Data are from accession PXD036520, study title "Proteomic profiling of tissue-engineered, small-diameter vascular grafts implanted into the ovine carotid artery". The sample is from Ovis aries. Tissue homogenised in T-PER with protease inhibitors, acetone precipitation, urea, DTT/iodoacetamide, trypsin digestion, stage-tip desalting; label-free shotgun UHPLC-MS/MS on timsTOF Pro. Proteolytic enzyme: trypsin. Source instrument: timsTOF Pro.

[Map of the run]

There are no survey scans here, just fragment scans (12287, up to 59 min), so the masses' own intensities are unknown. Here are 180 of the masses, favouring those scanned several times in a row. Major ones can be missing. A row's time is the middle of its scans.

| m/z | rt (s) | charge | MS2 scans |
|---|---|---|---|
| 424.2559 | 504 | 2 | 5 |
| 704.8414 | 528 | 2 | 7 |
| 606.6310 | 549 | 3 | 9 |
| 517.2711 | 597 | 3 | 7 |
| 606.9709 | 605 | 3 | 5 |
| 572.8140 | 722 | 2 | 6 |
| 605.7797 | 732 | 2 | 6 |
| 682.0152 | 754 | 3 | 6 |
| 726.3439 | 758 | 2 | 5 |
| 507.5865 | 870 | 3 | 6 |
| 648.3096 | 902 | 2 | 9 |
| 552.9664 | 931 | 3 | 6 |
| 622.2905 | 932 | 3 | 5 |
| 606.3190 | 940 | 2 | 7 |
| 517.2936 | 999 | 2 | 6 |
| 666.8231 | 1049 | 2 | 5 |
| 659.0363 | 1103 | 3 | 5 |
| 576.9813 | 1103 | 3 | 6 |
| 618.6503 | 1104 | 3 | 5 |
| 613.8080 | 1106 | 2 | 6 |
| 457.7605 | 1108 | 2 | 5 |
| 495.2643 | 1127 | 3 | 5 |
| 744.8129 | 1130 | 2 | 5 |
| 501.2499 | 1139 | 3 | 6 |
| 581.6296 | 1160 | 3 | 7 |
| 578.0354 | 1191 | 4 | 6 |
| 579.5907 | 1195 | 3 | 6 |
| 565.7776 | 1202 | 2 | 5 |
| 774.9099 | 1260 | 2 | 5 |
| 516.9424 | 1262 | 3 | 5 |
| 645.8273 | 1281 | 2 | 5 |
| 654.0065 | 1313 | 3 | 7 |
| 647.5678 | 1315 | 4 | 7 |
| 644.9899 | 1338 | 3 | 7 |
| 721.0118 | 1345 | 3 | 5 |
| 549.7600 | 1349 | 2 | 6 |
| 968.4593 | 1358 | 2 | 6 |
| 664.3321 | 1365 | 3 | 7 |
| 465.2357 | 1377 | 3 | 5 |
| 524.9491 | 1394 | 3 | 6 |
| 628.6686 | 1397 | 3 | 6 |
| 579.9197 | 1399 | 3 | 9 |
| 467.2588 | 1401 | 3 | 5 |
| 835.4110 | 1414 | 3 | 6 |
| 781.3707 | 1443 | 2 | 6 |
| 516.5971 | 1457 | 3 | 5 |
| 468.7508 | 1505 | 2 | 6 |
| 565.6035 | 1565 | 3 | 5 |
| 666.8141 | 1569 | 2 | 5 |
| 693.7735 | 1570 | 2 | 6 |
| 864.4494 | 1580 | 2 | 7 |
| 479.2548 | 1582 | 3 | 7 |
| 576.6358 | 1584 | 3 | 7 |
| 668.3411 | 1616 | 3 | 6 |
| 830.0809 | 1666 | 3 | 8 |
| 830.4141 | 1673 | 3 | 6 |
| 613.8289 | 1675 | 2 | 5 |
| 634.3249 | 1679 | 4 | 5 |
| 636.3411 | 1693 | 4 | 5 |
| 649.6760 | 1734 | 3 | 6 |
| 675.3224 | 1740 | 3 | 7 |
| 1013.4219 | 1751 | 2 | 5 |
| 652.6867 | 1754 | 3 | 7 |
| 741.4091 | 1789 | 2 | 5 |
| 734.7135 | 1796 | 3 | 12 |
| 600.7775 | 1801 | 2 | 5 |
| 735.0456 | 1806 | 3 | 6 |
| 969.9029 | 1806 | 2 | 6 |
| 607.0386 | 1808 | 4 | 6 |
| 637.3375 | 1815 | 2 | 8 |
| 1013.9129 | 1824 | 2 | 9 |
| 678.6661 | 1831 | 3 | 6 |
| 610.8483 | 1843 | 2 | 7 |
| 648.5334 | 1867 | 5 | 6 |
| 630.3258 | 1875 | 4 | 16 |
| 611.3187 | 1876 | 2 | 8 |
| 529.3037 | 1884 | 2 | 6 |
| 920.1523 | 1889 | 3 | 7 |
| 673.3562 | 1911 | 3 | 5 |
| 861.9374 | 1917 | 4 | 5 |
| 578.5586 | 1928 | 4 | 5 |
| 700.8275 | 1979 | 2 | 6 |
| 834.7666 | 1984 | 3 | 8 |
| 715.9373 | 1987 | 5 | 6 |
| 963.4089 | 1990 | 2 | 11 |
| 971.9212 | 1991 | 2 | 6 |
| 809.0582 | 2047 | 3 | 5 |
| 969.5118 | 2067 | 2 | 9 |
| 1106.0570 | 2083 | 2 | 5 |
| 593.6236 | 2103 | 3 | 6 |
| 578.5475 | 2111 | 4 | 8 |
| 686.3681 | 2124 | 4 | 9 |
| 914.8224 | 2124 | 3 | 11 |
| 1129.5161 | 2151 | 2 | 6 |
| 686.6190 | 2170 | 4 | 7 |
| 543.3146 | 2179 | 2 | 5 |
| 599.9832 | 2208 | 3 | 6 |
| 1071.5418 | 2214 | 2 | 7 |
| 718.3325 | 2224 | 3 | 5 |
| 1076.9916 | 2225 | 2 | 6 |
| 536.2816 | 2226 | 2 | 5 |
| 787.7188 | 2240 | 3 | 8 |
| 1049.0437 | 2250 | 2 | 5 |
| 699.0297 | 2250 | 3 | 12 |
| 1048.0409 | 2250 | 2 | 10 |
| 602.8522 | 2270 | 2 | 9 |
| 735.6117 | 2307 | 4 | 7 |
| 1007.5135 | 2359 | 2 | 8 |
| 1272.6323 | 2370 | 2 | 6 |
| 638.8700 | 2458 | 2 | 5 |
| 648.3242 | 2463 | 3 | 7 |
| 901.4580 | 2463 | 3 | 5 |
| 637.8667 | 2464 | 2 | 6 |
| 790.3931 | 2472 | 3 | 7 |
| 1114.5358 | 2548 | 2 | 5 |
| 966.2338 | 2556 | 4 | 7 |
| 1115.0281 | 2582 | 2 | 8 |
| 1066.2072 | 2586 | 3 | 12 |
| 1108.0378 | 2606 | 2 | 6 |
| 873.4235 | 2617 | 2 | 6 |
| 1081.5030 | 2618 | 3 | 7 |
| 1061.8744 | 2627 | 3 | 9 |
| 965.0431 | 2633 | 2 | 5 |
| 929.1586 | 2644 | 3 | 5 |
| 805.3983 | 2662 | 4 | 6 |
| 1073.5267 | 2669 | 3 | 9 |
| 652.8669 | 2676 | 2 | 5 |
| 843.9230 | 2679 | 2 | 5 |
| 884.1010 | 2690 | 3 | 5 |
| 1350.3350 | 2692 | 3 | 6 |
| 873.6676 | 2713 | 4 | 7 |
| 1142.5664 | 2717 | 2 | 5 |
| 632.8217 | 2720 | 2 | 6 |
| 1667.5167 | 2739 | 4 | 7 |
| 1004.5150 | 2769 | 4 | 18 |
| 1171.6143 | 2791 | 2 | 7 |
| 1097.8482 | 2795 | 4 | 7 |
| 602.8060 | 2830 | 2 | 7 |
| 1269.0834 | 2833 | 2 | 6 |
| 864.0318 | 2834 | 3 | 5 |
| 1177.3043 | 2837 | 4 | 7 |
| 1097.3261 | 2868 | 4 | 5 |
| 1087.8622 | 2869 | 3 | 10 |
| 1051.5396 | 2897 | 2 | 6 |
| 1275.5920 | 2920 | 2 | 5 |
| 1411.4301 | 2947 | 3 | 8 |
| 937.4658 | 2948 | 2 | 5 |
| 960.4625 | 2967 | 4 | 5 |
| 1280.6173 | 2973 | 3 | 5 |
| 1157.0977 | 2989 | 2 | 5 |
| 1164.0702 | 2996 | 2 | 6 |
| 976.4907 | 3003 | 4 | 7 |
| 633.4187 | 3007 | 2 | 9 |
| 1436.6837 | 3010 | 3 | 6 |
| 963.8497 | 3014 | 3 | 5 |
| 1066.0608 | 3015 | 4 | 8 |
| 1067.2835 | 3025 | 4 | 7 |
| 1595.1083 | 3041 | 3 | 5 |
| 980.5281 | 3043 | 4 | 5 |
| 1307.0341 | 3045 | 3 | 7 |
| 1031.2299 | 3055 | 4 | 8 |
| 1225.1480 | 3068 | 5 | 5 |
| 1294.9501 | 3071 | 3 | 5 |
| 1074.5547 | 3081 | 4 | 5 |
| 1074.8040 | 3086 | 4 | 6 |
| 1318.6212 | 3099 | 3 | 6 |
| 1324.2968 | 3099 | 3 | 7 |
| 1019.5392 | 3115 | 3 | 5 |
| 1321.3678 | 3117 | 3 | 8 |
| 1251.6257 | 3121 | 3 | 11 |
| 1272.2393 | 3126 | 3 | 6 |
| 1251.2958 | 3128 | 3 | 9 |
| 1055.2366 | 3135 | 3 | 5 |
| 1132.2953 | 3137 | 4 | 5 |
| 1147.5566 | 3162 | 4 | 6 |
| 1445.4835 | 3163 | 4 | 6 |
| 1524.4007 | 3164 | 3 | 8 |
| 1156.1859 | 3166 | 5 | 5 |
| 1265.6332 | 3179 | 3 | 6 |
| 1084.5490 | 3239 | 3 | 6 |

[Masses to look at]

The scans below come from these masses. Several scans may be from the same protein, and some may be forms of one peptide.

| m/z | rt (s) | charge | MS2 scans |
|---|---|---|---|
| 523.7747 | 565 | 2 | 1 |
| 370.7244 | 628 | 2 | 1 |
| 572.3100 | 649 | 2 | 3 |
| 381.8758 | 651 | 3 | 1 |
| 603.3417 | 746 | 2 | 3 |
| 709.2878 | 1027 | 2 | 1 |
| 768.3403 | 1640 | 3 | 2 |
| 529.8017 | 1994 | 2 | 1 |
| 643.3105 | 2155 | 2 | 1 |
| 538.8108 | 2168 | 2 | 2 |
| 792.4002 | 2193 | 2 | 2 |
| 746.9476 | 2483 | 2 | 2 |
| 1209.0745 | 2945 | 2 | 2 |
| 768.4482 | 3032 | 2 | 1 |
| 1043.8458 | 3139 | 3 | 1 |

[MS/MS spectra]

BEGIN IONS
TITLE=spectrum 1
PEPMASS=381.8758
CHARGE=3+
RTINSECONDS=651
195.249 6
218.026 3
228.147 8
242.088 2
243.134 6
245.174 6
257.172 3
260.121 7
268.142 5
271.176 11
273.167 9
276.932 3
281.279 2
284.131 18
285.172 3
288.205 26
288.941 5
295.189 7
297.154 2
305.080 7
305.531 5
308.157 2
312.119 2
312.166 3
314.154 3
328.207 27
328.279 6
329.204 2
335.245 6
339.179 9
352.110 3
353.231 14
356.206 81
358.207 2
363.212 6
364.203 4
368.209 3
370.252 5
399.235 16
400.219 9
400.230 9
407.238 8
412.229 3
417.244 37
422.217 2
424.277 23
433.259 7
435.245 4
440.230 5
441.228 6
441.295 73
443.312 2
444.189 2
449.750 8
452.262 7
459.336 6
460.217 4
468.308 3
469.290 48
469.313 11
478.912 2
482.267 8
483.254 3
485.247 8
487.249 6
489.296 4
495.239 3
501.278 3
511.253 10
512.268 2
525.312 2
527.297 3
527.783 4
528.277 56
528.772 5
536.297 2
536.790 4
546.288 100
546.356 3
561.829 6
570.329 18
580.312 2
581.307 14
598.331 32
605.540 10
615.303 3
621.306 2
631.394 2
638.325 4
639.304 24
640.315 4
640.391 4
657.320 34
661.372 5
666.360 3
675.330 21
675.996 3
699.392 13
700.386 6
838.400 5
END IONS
Candidates, best first: {"ARQLEEELR": "90%"}
Protein: Tropomyosin alpha-4 chain (JEQ12_009056, A0A6P3E0T4)
Marked peaks:
y4: 546.288
b3: 356.206
a4: 441.295
y4-H2O: 528.277
b4: 469.290
y3: 417.244
y5-H2O: 657.320
b5: 598.331
a3: 328.207
y2: 288.205
y5: 675.330
y3-H2O: 399.235
b5-NH3: 581.307
y2-NH3: 271.176
b3-NH3: 339.179
y3-NH3: 400.219
b8^2: 485.247
b2: 228.147
b4-NH3: 452.262
internal LE: 243.134
b7-H2O: 838.400
y8-H2O^2: 527.783
y8^2: 536.790
internal RQLE: 527.297
b5-H2O: 580.312

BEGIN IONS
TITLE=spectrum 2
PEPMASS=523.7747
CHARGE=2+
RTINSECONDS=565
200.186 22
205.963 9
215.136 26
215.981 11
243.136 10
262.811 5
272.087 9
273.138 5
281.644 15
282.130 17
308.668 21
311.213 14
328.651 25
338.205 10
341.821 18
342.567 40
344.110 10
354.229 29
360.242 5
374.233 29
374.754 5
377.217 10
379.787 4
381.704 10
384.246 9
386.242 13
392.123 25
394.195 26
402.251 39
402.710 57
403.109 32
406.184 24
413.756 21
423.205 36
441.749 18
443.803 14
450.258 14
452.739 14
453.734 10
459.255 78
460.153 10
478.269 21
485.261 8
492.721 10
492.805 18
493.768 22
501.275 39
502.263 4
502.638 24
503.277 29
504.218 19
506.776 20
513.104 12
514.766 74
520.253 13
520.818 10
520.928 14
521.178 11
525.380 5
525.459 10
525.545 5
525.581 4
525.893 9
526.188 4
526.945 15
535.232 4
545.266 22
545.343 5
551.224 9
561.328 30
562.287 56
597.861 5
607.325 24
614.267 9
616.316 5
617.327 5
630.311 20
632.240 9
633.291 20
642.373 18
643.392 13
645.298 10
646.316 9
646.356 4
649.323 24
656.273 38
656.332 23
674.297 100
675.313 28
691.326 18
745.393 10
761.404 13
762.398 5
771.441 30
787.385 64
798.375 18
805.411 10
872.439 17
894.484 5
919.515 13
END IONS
Candidates, best first: {"ELIEC(cam)ARR": "98%"}
Protein: Uncharacterized protein (JEQ12_009055, A0A6P3E171)
Marked peaks:
y5-NH3: 674.297
y7^2: 459.255
parent-H2O^2: 514.766
y6-NH3: 787.385
y6^2: 402.710
y4: 562.287
y3: 402.251
a2: 215.136
y6-NH3^2: 394.195
y4-NH3: 545.266
y5: 691.326
b7: 872.439
y4^2: 281.644
b5: 645.298
b2: 243.136
b3-H2O: 338.205
y3-H2O: 384.246
b4: 485.261
y4-NH3^2: 273.138

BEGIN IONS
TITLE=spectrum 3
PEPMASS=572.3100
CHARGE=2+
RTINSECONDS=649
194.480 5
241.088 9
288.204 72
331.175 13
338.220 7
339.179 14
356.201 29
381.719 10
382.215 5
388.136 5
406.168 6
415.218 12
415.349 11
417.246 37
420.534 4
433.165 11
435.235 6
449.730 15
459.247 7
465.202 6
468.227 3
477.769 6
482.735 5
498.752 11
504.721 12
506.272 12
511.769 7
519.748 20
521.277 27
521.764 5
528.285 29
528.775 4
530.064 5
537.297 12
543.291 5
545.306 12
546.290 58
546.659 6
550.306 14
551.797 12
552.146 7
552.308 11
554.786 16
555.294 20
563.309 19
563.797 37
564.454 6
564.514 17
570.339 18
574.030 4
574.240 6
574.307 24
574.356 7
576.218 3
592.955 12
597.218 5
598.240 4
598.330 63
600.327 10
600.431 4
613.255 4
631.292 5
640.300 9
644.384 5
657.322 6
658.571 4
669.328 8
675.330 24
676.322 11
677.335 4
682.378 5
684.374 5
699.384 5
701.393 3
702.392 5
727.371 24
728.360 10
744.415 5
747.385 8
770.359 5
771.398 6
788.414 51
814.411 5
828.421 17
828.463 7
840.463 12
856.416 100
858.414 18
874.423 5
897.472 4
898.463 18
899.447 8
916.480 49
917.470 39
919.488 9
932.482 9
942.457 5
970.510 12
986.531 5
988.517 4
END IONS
The same neutral mass as scan 1, in a different charge state and at about the same time. Shared peaks include that scan's b3, b5, y2, y3, y4 and y5.
Candidates, best first: {"ARQLEEELR": "90%"}
Protein: Tropomyosin alpha-4 chain (JEQ12_009056, A0A6P3E0T4)
Marked peaks:
b7: 856.416
y2: 288.204
b5: 598.330
y4: 546.290
y6: 788.414
y7: 916.480
parent-NH3^2: 563.797
y3: 417.246
b3: 356.201
y4-H2O: 528.285
b6: 727.371
y5: 675.330
parent-H2O^2: 563.309
y7-H2O: 898.463
a5: 570.339
a7: 828.421
y7-H2O^2: 449.730
b3-NH3: 339.179
y7-NH3: 899.447
y5-H2O: 657.322
y6-NH3: 771.398
internal EEE: 388.136

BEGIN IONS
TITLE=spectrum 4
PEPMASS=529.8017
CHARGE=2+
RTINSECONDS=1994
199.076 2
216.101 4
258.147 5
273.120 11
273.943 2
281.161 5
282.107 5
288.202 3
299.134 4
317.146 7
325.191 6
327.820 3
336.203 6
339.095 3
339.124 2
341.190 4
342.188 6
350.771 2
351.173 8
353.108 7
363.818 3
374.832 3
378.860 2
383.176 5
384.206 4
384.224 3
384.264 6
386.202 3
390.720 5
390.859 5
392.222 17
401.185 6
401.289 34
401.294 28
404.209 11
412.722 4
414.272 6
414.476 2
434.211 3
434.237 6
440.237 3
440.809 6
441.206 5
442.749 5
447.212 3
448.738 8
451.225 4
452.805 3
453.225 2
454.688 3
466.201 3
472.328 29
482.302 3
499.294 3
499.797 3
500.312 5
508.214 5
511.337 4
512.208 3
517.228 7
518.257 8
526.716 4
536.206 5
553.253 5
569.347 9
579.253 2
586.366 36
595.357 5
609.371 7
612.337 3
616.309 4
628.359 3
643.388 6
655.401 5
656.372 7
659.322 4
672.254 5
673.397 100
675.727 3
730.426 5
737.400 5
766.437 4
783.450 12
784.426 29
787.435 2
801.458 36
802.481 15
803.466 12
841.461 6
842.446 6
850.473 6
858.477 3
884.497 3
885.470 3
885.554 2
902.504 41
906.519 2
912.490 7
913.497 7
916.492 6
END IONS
Candidates, best first: {"(carb)-LTQSNAILR": "85%"}
Protein: Uncharacterized protein (LOC114116333, A0AC11B8Z4)
Marked peaks:
y6: 673.397
y8: 902.504
y7: 801.458
y5: 586.366
y3: 401.289
y7-NH3: 784.426
y4: 472.328
y7-H2O^2: 392.222
y7-H2O: 783.450
internal SNA: 273.120
y5-NH3: 569.347
internal TQS: 317.146
y6-NH3: 656.372
y3-NH3: 384.264
y8-H2O^2: 442.749
b2: 258.147
y6-H2O: 655.401
internal TQS-H2O: 299.134
y2: 288.202
b8: 884.497
y8-NH3: 885.470
b3: 386.202

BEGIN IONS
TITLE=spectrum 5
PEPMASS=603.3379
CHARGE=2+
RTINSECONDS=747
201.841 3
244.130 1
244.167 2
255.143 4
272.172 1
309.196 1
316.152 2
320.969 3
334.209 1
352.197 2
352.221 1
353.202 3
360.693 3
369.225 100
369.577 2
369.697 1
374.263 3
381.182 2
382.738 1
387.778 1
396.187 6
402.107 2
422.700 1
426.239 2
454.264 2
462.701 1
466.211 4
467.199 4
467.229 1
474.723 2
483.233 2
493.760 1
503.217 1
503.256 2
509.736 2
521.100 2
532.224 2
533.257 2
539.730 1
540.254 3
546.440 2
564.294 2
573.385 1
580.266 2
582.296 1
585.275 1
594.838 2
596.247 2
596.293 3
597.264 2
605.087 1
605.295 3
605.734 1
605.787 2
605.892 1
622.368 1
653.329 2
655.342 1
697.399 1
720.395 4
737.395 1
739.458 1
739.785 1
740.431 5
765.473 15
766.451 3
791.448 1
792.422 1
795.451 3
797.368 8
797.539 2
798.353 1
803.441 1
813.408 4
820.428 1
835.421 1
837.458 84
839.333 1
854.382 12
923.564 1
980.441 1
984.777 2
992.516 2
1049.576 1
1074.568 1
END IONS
Candidates, best first: {"ALAVNPRDPPR": "50%"}
Protein: Uncharacterized protein (JEQ12_009055, A0A6P3E171), if the peptide is right
Marked peaks:
y3: 369.225
b8: 837.458
y2-NH3: 255.143
y6-NH3^2: 360.693
b7-NH3^2: 353.202
internal NPRD: 483.233
parent-NH3^2: 594.838
y3-NH3: 352.197
y4-NH3: 467.229
b8-NH3: 820.428
y6: 737.395
y2: 272.172

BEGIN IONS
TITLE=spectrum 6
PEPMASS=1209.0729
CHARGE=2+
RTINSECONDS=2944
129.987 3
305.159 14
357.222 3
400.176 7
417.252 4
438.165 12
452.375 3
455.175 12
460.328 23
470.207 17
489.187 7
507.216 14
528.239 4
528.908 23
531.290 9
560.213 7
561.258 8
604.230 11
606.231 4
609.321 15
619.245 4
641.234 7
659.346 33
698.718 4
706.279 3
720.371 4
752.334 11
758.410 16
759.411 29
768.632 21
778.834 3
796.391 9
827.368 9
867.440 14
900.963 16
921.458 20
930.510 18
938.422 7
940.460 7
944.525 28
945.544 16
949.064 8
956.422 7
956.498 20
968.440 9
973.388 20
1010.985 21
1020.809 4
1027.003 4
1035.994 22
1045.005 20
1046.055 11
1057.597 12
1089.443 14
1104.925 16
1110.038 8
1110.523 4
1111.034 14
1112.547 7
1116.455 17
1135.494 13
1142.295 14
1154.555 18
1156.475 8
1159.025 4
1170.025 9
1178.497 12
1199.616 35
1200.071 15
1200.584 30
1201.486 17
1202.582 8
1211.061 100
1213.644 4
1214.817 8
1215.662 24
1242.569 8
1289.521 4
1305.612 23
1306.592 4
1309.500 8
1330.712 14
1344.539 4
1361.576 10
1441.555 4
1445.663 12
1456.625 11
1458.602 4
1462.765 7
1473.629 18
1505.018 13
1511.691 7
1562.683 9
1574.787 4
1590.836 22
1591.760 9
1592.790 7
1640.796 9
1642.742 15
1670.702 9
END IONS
Candidates, best first: {"AQEAC(cam)GPLEMDSALSVVQNLER": "99%"}
Protein: Uncharacterized protein (JEQ12_009055, A0A6P3E171)
Marked peaks:
y5: 659.346
parent-NH3^2: 1200.584
y8: 944.525
y11: 1215.662
y19-H2O^2: 1035.994
y19^2: 1045.005
b14: 1473.629
y6: 758.410
y16^2: 900.963
parent-H2O^2: 1200.071
y12: 1330.712
y9: 1057.597
b14-NH3: 1456.625
y4: 531.290
b8: 827.368
b4: 400.176
b9: 956.422
b9-H2O: 938.422
b5: 560.213
y3: 417.252
b12: 1289.521

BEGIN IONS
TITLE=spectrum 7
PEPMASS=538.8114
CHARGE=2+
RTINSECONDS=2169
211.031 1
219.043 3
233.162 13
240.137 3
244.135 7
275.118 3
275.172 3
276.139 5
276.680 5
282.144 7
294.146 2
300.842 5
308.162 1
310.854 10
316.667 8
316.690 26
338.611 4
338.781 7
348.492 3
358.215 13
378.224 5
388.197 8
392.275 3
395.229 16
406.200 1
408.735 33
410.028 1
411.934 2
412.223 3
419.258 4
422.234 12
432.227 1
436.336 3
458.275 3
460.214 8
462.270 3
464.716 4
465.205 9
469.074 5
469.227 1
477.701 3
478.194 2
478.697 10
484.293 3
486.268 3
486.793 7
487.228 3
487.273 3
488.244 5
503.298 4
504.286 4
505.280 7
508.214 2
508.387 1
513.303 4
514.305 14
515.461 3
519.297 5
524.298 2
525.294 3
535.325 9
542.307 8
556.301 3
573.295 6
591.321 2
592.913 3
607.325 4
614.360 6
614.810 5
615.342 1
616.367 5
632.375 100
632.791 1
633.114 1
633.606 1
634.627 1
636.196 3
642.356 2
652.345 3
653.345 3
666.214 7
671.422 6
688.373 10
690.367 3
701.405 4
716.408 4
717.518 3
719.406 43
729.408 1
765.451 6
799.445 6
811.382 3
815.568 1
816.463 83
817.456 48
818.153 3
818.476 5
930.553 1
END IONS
Candidates, best first: {"FLPSPLFQK": "99%"}
Protein: a variant or close relative of Uncharacterized protein (LOC114116333, A0AC11B8Z4)
Marked peaks:
y5: 632.375
y7: 816.463
y6: 719.406
y7^2: 408.735
y5^2: 316.690
internal LPSP: 395.229
a5: 514.305
b3: 358.215
a2: 233.162
y3: 422.234
y4: 535.325
b5: 542.307
internal PSP: 282.144
y7-NH3: 799.445
y6-H2O: 701.405
y2: 275.172
internal PLFQ: 486.268
y5-NH3: 615.342

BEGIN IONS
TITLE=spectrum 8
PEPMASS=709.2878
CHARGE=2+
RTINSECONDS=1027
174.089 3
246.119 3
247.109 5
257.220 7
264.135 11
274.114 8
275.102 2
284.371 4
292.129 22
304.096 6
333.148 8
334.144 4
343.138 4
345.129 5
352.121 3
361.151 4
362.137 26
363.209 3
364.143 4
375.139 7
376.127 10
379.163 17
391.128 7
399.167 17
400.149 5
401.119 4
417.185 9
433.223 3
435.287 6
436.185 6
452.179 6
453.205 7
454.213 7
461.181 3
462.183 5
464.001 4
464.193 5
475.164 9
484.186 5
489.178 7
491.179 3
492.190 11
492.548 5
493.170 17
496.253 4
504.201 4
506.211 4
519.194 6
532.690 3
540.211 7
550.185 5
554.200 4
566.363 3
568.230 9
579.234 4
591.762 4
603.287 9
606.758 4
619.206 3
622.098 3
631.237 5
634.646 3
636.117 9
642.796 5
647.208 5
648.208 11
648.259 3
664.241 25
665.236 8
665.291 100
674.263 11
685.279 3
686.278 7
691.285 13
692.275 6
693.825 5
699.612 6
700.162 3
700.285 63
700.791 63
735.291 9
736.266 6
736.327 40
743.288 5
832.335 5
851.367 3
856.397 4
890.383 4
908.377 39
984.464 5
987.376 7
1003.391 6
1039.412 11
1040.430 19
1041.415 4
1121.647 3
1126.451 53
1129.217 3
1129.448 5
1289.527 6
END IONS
Candidates, best first: {"QYSMGDAPDYDR": "99%"}
Protein: Uncharacterized protein (LOC114116333, A0AC11B8Z4)
Marked peaks:
y5: 665.291
parent-H2O^2: 700.285
parent-H2O^2 isotope: 700.791
y10: 1126.451
y6: 736.327
y8: 908.377
b3-NH3: 362.137
b6-H2O: 664.241
b2: 292.129
b4-NH3: 493.170
b3: 379.163
y9: 1039.412
a2: 264.135
b4-H2O: 492.190
y4: 568.230
b6-NH3: 665.236
b2-H2O: 274.114
internal SMGD: 391.128
y3: 453.205
y3-NH3: 436.185
internal MGD: 304.096
b7-NH3: 736.266
y11: 1289.527
b8-H2O: 832.335
b3-H2O: 361.151
y5-NH3: 648.259
y7: 851.367
internal PDYD: 491.179
b2-NH3: 275.102

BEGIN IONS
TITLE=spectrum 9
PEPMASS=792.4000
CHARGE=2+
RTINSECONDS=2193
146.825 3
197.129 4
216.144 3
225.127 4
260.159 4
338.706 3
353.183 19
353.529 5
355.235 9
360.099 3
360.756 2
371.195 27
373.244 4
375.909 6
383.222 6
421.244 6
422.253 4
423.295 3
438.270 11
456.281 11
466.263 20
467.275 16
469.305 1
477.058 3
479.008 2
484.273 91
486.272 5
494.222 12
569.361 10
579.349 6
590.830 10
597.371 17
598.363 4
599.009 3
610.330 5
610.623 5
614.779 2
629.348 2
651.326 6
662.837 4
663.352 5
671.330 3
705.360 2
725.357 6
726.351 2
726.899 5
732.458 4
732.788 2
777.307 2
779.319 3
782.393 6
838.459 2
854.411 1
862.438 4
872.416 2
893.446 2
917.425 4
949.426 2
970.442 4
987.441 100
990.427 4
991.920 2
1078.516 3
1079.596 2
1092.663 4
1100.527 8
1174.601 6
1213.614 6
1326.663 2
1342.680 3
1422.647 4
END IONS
Candidates, best first: {"EIQIIPLQRDDED": "90%"}
Protein: Inositol monophosphatase 1 (JEQ12_019565, A0A836ACT4)
Marked peaks:
y8: 987.441
b4: 484.273
b3: 371.195
b4-H2O: 466.263
b3-H2O: 353.183
b5: 597.371
y8^2: 494.222
a4: 456.281
internal IQI: 355.235
y9: 1100.527
y10: 1213.614
b5-H2O: 579.349
internal PLQRDD: 725.357
internal PLQRD: 610.330
b2-H2O: 225.127
y11^2: 671.330
y3-H2O: 360.099
y6: 777.307

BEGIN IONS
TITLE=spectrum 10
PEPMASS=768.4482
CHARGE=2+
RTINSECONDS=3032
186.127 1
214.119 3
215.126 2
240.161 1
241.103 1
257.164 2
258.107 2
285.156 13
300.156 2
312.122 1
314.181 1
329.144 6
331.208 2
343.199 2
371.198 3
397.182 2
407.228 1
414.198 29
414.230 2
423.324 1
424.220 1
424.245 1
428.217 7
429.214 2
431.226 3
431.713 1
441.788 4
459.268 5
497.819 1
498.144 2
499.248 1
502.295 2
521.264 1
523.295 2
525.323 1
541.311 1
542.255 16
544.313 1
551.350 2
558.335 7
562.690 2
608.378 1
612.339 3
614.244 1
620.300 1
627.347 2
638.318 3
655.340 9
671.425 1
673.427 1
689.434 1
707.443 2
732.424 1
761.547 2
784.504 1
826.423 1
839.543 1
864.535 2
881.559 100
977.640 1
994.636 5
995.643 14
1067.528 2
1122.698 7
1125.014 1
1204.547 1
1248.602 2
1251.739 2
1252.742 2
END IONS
Candidates, best first: {"(carb)-AVAEQIPLLVQGVR": "90%"}
Protein: Uncharacterized protein (JEQ12_009055, A0A6P3E171)
Marked peaks:
y8: 881.559
b4: 414.198
b5: 542.255
b3: 285.156
b6: 655.340
internal VAEQ: 428.217
y5: 558.335
y10: 1122.698
internal AEQ: 329.144
y9: 994.636
y4: 459.268
b2: 214.119
b6-NH3: 638.318
internal VAE: 300.156
internal EQ: 258.107
y3: 331.208
a3: 257.164
y11 isotope: 1252.742
a6: 627.347
y8-NH3: 864.535
y11: 1251.739
a2: 186.127
y6: 671.425
y7: 784.504
y9^2: 497.819
y5-NH3: 541.311
y3-NH3: 314.181
internal PLLVQG: 608.378

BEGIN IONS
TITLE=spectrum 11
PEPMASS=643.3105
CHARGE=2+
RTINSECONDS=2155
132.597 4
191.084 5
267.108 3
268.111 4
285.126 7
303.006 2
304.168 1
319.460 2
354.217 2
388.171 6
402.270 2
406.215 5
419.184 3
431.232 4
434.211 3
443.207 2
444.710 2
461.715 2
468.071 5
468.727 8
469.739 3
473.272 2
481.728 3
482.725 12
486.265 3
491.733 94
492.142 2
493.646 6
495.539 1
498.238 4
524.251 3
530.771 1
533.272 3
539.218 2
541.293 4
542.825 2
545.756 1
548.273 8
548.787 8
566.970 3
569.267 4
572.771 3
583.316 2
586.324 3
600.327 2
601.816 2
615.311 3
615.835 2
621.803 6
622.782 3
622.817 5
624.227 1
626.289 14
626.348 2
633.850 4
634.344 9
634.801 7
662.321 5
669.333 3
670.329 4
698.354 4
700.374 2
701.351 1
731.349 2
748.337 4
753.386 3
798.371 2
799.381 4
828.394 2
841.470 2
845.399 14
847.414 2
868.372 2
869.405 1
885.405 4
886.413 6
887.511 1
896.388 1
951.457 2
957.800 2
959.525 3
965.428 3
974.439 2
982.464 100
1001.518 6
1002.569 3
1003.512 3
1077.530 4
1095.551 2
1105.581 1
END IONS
Candidates, best first: {"(carb)-FLPSELRDEH": "85%"}
Protein: Uncharacterized protein (JEQ12_009055, A0A6P3E171)
Marked peaks:
y8: 982.464
y8^2: 491.733
y8-H2O^2: 482.725
y9^2: 548.273
parent-NH3^2: 634.801
b8: 1001.518
b1: 191.084
y7: 885.405
y9-H2O: 1077.530
internal SELR: 486.265
y8-NH3: 965.428
y2-H2O: 267.108
y5: 669.333
y6: 798.371
y7^2: 443.207
y9: 1095.551
y4-NH3: 539.218
y7-NH3: 868.372
b2: 304.168

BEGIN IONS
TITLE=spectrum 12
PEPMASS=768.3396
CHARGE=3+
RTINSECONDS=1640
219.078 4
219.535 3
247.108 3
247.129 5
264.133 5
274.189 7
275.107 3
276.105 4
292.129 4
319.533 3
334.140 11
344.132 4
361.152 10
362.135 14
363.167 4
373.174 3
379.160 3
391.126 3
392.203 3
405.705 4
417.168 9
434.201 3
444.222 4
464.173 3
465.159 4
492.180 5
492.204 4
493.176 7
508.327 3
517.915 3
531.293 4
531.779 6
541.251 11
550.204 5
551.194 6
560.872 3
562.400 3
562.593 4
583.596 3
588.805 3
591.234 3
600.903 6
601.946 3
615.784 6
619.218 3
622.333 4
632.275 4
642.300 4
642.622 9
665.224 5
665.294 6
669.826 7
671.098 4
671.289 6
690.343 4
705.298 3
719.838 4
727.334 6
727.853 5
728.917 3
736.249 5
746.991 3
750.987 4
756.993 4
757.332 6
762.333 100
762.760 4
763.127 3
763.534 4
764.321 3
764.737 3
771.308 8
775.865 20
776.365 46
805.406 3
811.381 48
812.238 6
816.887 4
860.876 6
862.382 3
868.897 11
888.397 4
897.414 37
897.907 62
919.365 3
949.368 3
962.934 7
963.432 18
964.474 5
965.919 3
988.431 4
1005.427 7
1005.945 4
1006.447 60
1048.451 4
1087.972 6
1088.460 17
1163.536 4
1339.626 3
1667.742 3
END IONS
Candidates, best first: {"QYSMGDAPDYDRSQWLNEK": "99%"}
Protein: Uncharacterized protein (LOC114116333, A0AC11B8Z4)
Marked peaks:
parent-H2O^3: 762.333
y17^2: 1006.447
y13^2: 811.381
y15^2: 897.414
y12^2: 775.865
b3-NH3: 362.135
y14^2: 868.897
b3-H2O: 361.152
y10^2: 669.826
y16^2: 962.934
b17-H2O^2: 1005.427
b4-NH3: 493.176
y18^2: 1087.972
y11^2: 727.334
b6-NH3: 665.224
b5-NH3: 550.204
a2: 264.133
b7-NH3: 736.249
b2: 292.129
internal SM: 219.078
y15-H2O^2: 888.397
y7-NH3^2: 444.222
internal SMGD: 391.126
b3: 379.160
b2-NH3: 275.107
y3-NH3: 373.174

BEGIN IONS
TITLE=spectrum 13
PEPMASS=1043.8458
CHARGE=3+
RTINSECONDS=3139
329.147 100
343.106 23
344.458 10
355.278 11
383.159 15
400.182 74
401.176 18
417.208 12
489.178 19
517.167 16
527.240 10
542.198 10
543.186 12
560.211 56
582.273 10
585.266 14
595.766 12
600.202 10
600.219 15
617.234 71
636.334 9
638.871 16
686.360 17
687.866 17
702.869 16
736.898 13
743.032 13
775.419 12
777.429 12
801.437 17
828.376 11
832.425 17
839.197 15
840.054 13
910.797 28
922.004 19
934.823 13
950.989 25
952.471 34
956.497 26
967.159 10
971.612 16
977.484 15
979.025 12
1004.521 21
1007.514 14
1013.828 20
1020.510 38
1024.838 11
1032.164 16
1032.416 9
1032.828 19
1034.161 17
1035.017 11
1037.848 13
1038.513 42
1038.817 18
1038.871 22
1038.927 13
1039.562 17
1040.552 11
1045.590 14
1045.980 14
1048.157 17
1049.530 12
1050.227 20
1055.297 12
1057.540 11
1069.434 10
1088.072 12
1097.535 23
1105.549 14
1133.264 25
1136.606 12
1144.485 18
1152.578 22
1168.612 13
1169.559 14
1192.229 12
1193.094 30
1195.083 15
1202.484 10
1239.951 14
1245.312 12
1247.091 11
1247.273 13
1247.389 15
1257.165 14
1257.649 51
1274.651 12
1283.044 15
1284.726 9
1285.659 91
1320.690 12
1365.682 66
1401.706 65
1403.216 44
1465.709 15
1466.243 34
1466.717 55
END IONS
Against scan 6, this peptide measures about 712.38 Da heavier. Shared peaks include that scan's b4 and b5. Shifted by that mass, divided by the ion's charge: that scan's y16^2 to 1257.165 (y22^2 here).
Candidates, best first: {"AQEAC(cam)GPLEMDSALSVVQNLERDLQEVK": "90%"}
Protein: Uncharacterized protein (JEQ12_009055, A0A6P3E171)
Marked peaks:
b3: 329.147
y23^2: 1285.659
b4: 400.182
b6: 617.234
y24^2: 1365.682
b5: 560.211
internal QEAC(cam): 489.178
internal ERD: 401.176
y11^2: 686.360
b4-NH3: 383.159
y26^2: 1465.709
y26^3: 977.484
y22^2: 1257.165
parent-H2O^3: 1037.848
b5-NH3: 543.186
b11: 1202.484
b5-H2O: 542.198
b6-NH3: 600.202
b10-H2O: 1069.434

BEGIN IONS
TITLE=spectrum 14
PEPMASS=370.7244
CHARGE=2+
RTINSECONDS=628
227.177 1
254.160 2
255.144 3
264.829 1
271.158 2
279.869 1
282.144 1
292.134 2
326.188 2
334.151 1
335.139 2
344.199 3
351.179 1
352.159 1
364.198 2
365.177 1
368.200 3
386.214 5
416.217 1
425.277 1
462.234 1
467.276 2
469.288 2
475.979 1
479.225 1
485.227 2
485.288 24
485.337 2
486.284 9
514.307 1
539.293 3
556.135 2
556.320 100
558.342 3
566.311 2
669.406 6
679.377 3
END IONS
Candidates, best first: {"ALAVNPR": "99%"}
Protein: Uncharacterized protein (JEQ12_009055, A0A6P3E171)
Marked peaks:
y5: 556.320
y4: 485.288
y6: 669.406
y3: 386.214
y2-NH3: 255.144
y5-NH3: 539.293
y2-H2O: 254.160
y4-H2O: 467.276

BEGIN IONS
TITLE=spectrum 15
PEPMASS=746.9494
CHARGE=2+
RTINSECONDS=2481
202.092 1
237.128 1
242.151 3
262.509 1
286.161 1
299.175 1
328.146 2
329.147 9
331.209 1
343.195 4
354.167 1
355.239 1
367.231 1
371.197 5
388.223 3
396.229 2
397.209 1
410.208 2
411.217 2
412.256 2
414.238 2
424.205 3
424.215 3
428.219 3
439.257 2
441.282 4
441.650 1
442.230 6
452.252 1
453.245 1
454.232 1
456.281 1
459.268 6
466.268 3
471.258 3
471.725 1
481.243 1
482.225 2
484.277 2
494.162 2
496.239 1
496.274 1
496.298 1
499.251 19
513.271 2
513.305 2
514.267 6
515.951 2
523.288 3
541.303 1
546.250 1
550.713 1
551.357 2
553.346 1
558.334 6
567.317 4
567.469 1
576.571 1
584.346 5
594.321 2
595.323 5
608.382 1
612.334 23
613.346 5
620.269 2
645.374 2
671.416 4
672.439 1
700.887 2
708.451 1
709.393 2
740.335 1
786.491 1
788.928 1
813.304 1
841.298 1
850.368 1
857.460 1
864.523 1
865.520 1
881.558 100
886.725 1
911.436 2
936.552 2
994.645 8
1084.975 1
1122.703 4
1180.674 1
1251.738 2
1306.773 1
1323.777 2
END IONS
Against scan 10, this peptide measures about 43.00 Da lighter. Shared peaks include scan 10's y3, y4, y5, y6, y8, y9, y10 and y11. Moved by the same mass: scan 10's b3 to 242.151, b4 to 371.197, b5 to 499.251, b6 to 612.334.
Candidates, best first: {"AVAEQIPLLVQGVR": "99%"}
Protein: Uncharacterized protein (JEQ12_009055, A0A6P3E171)
Marked peaks:
y8: 881.558
b6: 612.334
b5: 499.251
internal AEQ: 329.147
y9: 994.645
y4: 459.268
internal AEQI: 442.230
y5: 558.334
b4: 371.197
y10: 1122.703
a4: 343.195
y6: 671.416
y8^2: 441.282
b3: 242.151
a5: 471.258
b5-NH3: 482.225
internal PLLVQ: 551.357
b7: 709.393
b6-H2O: 594.321
y11: 1251.738
y5-NH3: 541.303
y8-NH3 isotope: 865.520
y8-NH3: 864.523
y10-NH3^2: 553.346
y3: 331.209
b5-H2O: 481.243

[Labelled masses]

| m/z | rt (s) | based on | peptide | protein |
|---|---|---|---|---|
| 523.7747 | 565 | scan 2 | ELIEC(cam)ARR | Uncharacterized protein (A0A6P3E171) |
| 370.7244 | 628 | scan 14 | ALAVNPR | Uncharacterized protein (A0A6P3E171) |
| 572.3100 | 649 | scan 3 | ARQLEEELR | Tropomyosin alpha-4 chain (A0A6P3E0T4) |
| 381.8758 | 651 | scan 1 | ARQLEEELR | Tropomyosin alpha-4 chain (A0A6P3E0T4) |
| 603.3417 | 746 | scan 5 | ALAVNPRDPPR (uncertain) | Uncharacterized protein (A0A6P3E171), if the peptide is right |
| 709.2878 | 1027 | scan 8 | QYSMGDAPDYDR | Uncharacterized protein (A0AC11B8Z4) |
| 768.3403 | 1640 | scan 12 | QYSMGDAPDYDRSQWLNEK | Uncharacterized protein (A0AC11B8Z4) |
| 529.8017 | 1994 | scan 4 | (carb)-LTQSNAILR | Uncharacterized protein (A0AC11B8Z4) |
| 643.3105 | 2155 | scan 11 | (carb)-FLPSELRDEH | Uncharacterized protein (A0A6P3E171) |
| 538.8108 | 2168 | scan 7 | FLPSPLFQK | a variant or close relative of Uncharacterized protein (A0AC11B8Z4) |
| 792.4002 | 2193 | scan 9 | EIQIIPLQRDDED | Inositol monophosphatase 1 (A0A836ACT4) |
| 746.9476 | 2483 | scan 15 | AVAEQIPLLVQGVR | Uncharacterized protein (A0A6P3E171) |
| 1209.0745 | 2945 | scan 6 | AQEAC(cam)GPLEMDSALSVVQNLER | Uncharacterized protein (A0A6P3E171) |
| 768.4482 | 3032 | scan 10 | (carb)-AVAEQIPLLVQGVR | Uncharacterized protein (A0A6P3E171) |
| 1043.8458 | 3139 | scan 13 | AQEAC(cam)GPLEMDSALSVVQNLERDLQEVK | Uncharacterized protein (A0A6P3E171) |

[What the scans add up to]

- Scans 2, 6, 10, 11, 13, 14 and 15: 6 peptides of Uncharacterized protein (JEQ12_009055, A0A6P3E171). These scans cover residues 958-971, 1041-1068, 1619-1625, 1949-1956 and 2532-2541 of its 2541 residues. Scan 5 may belong here too.
- Scans 4, 7, 8 and 12: 4 peptides of Uncharacterized protein (LOC114116333, A0AC11B8Z4) or of its close relatives.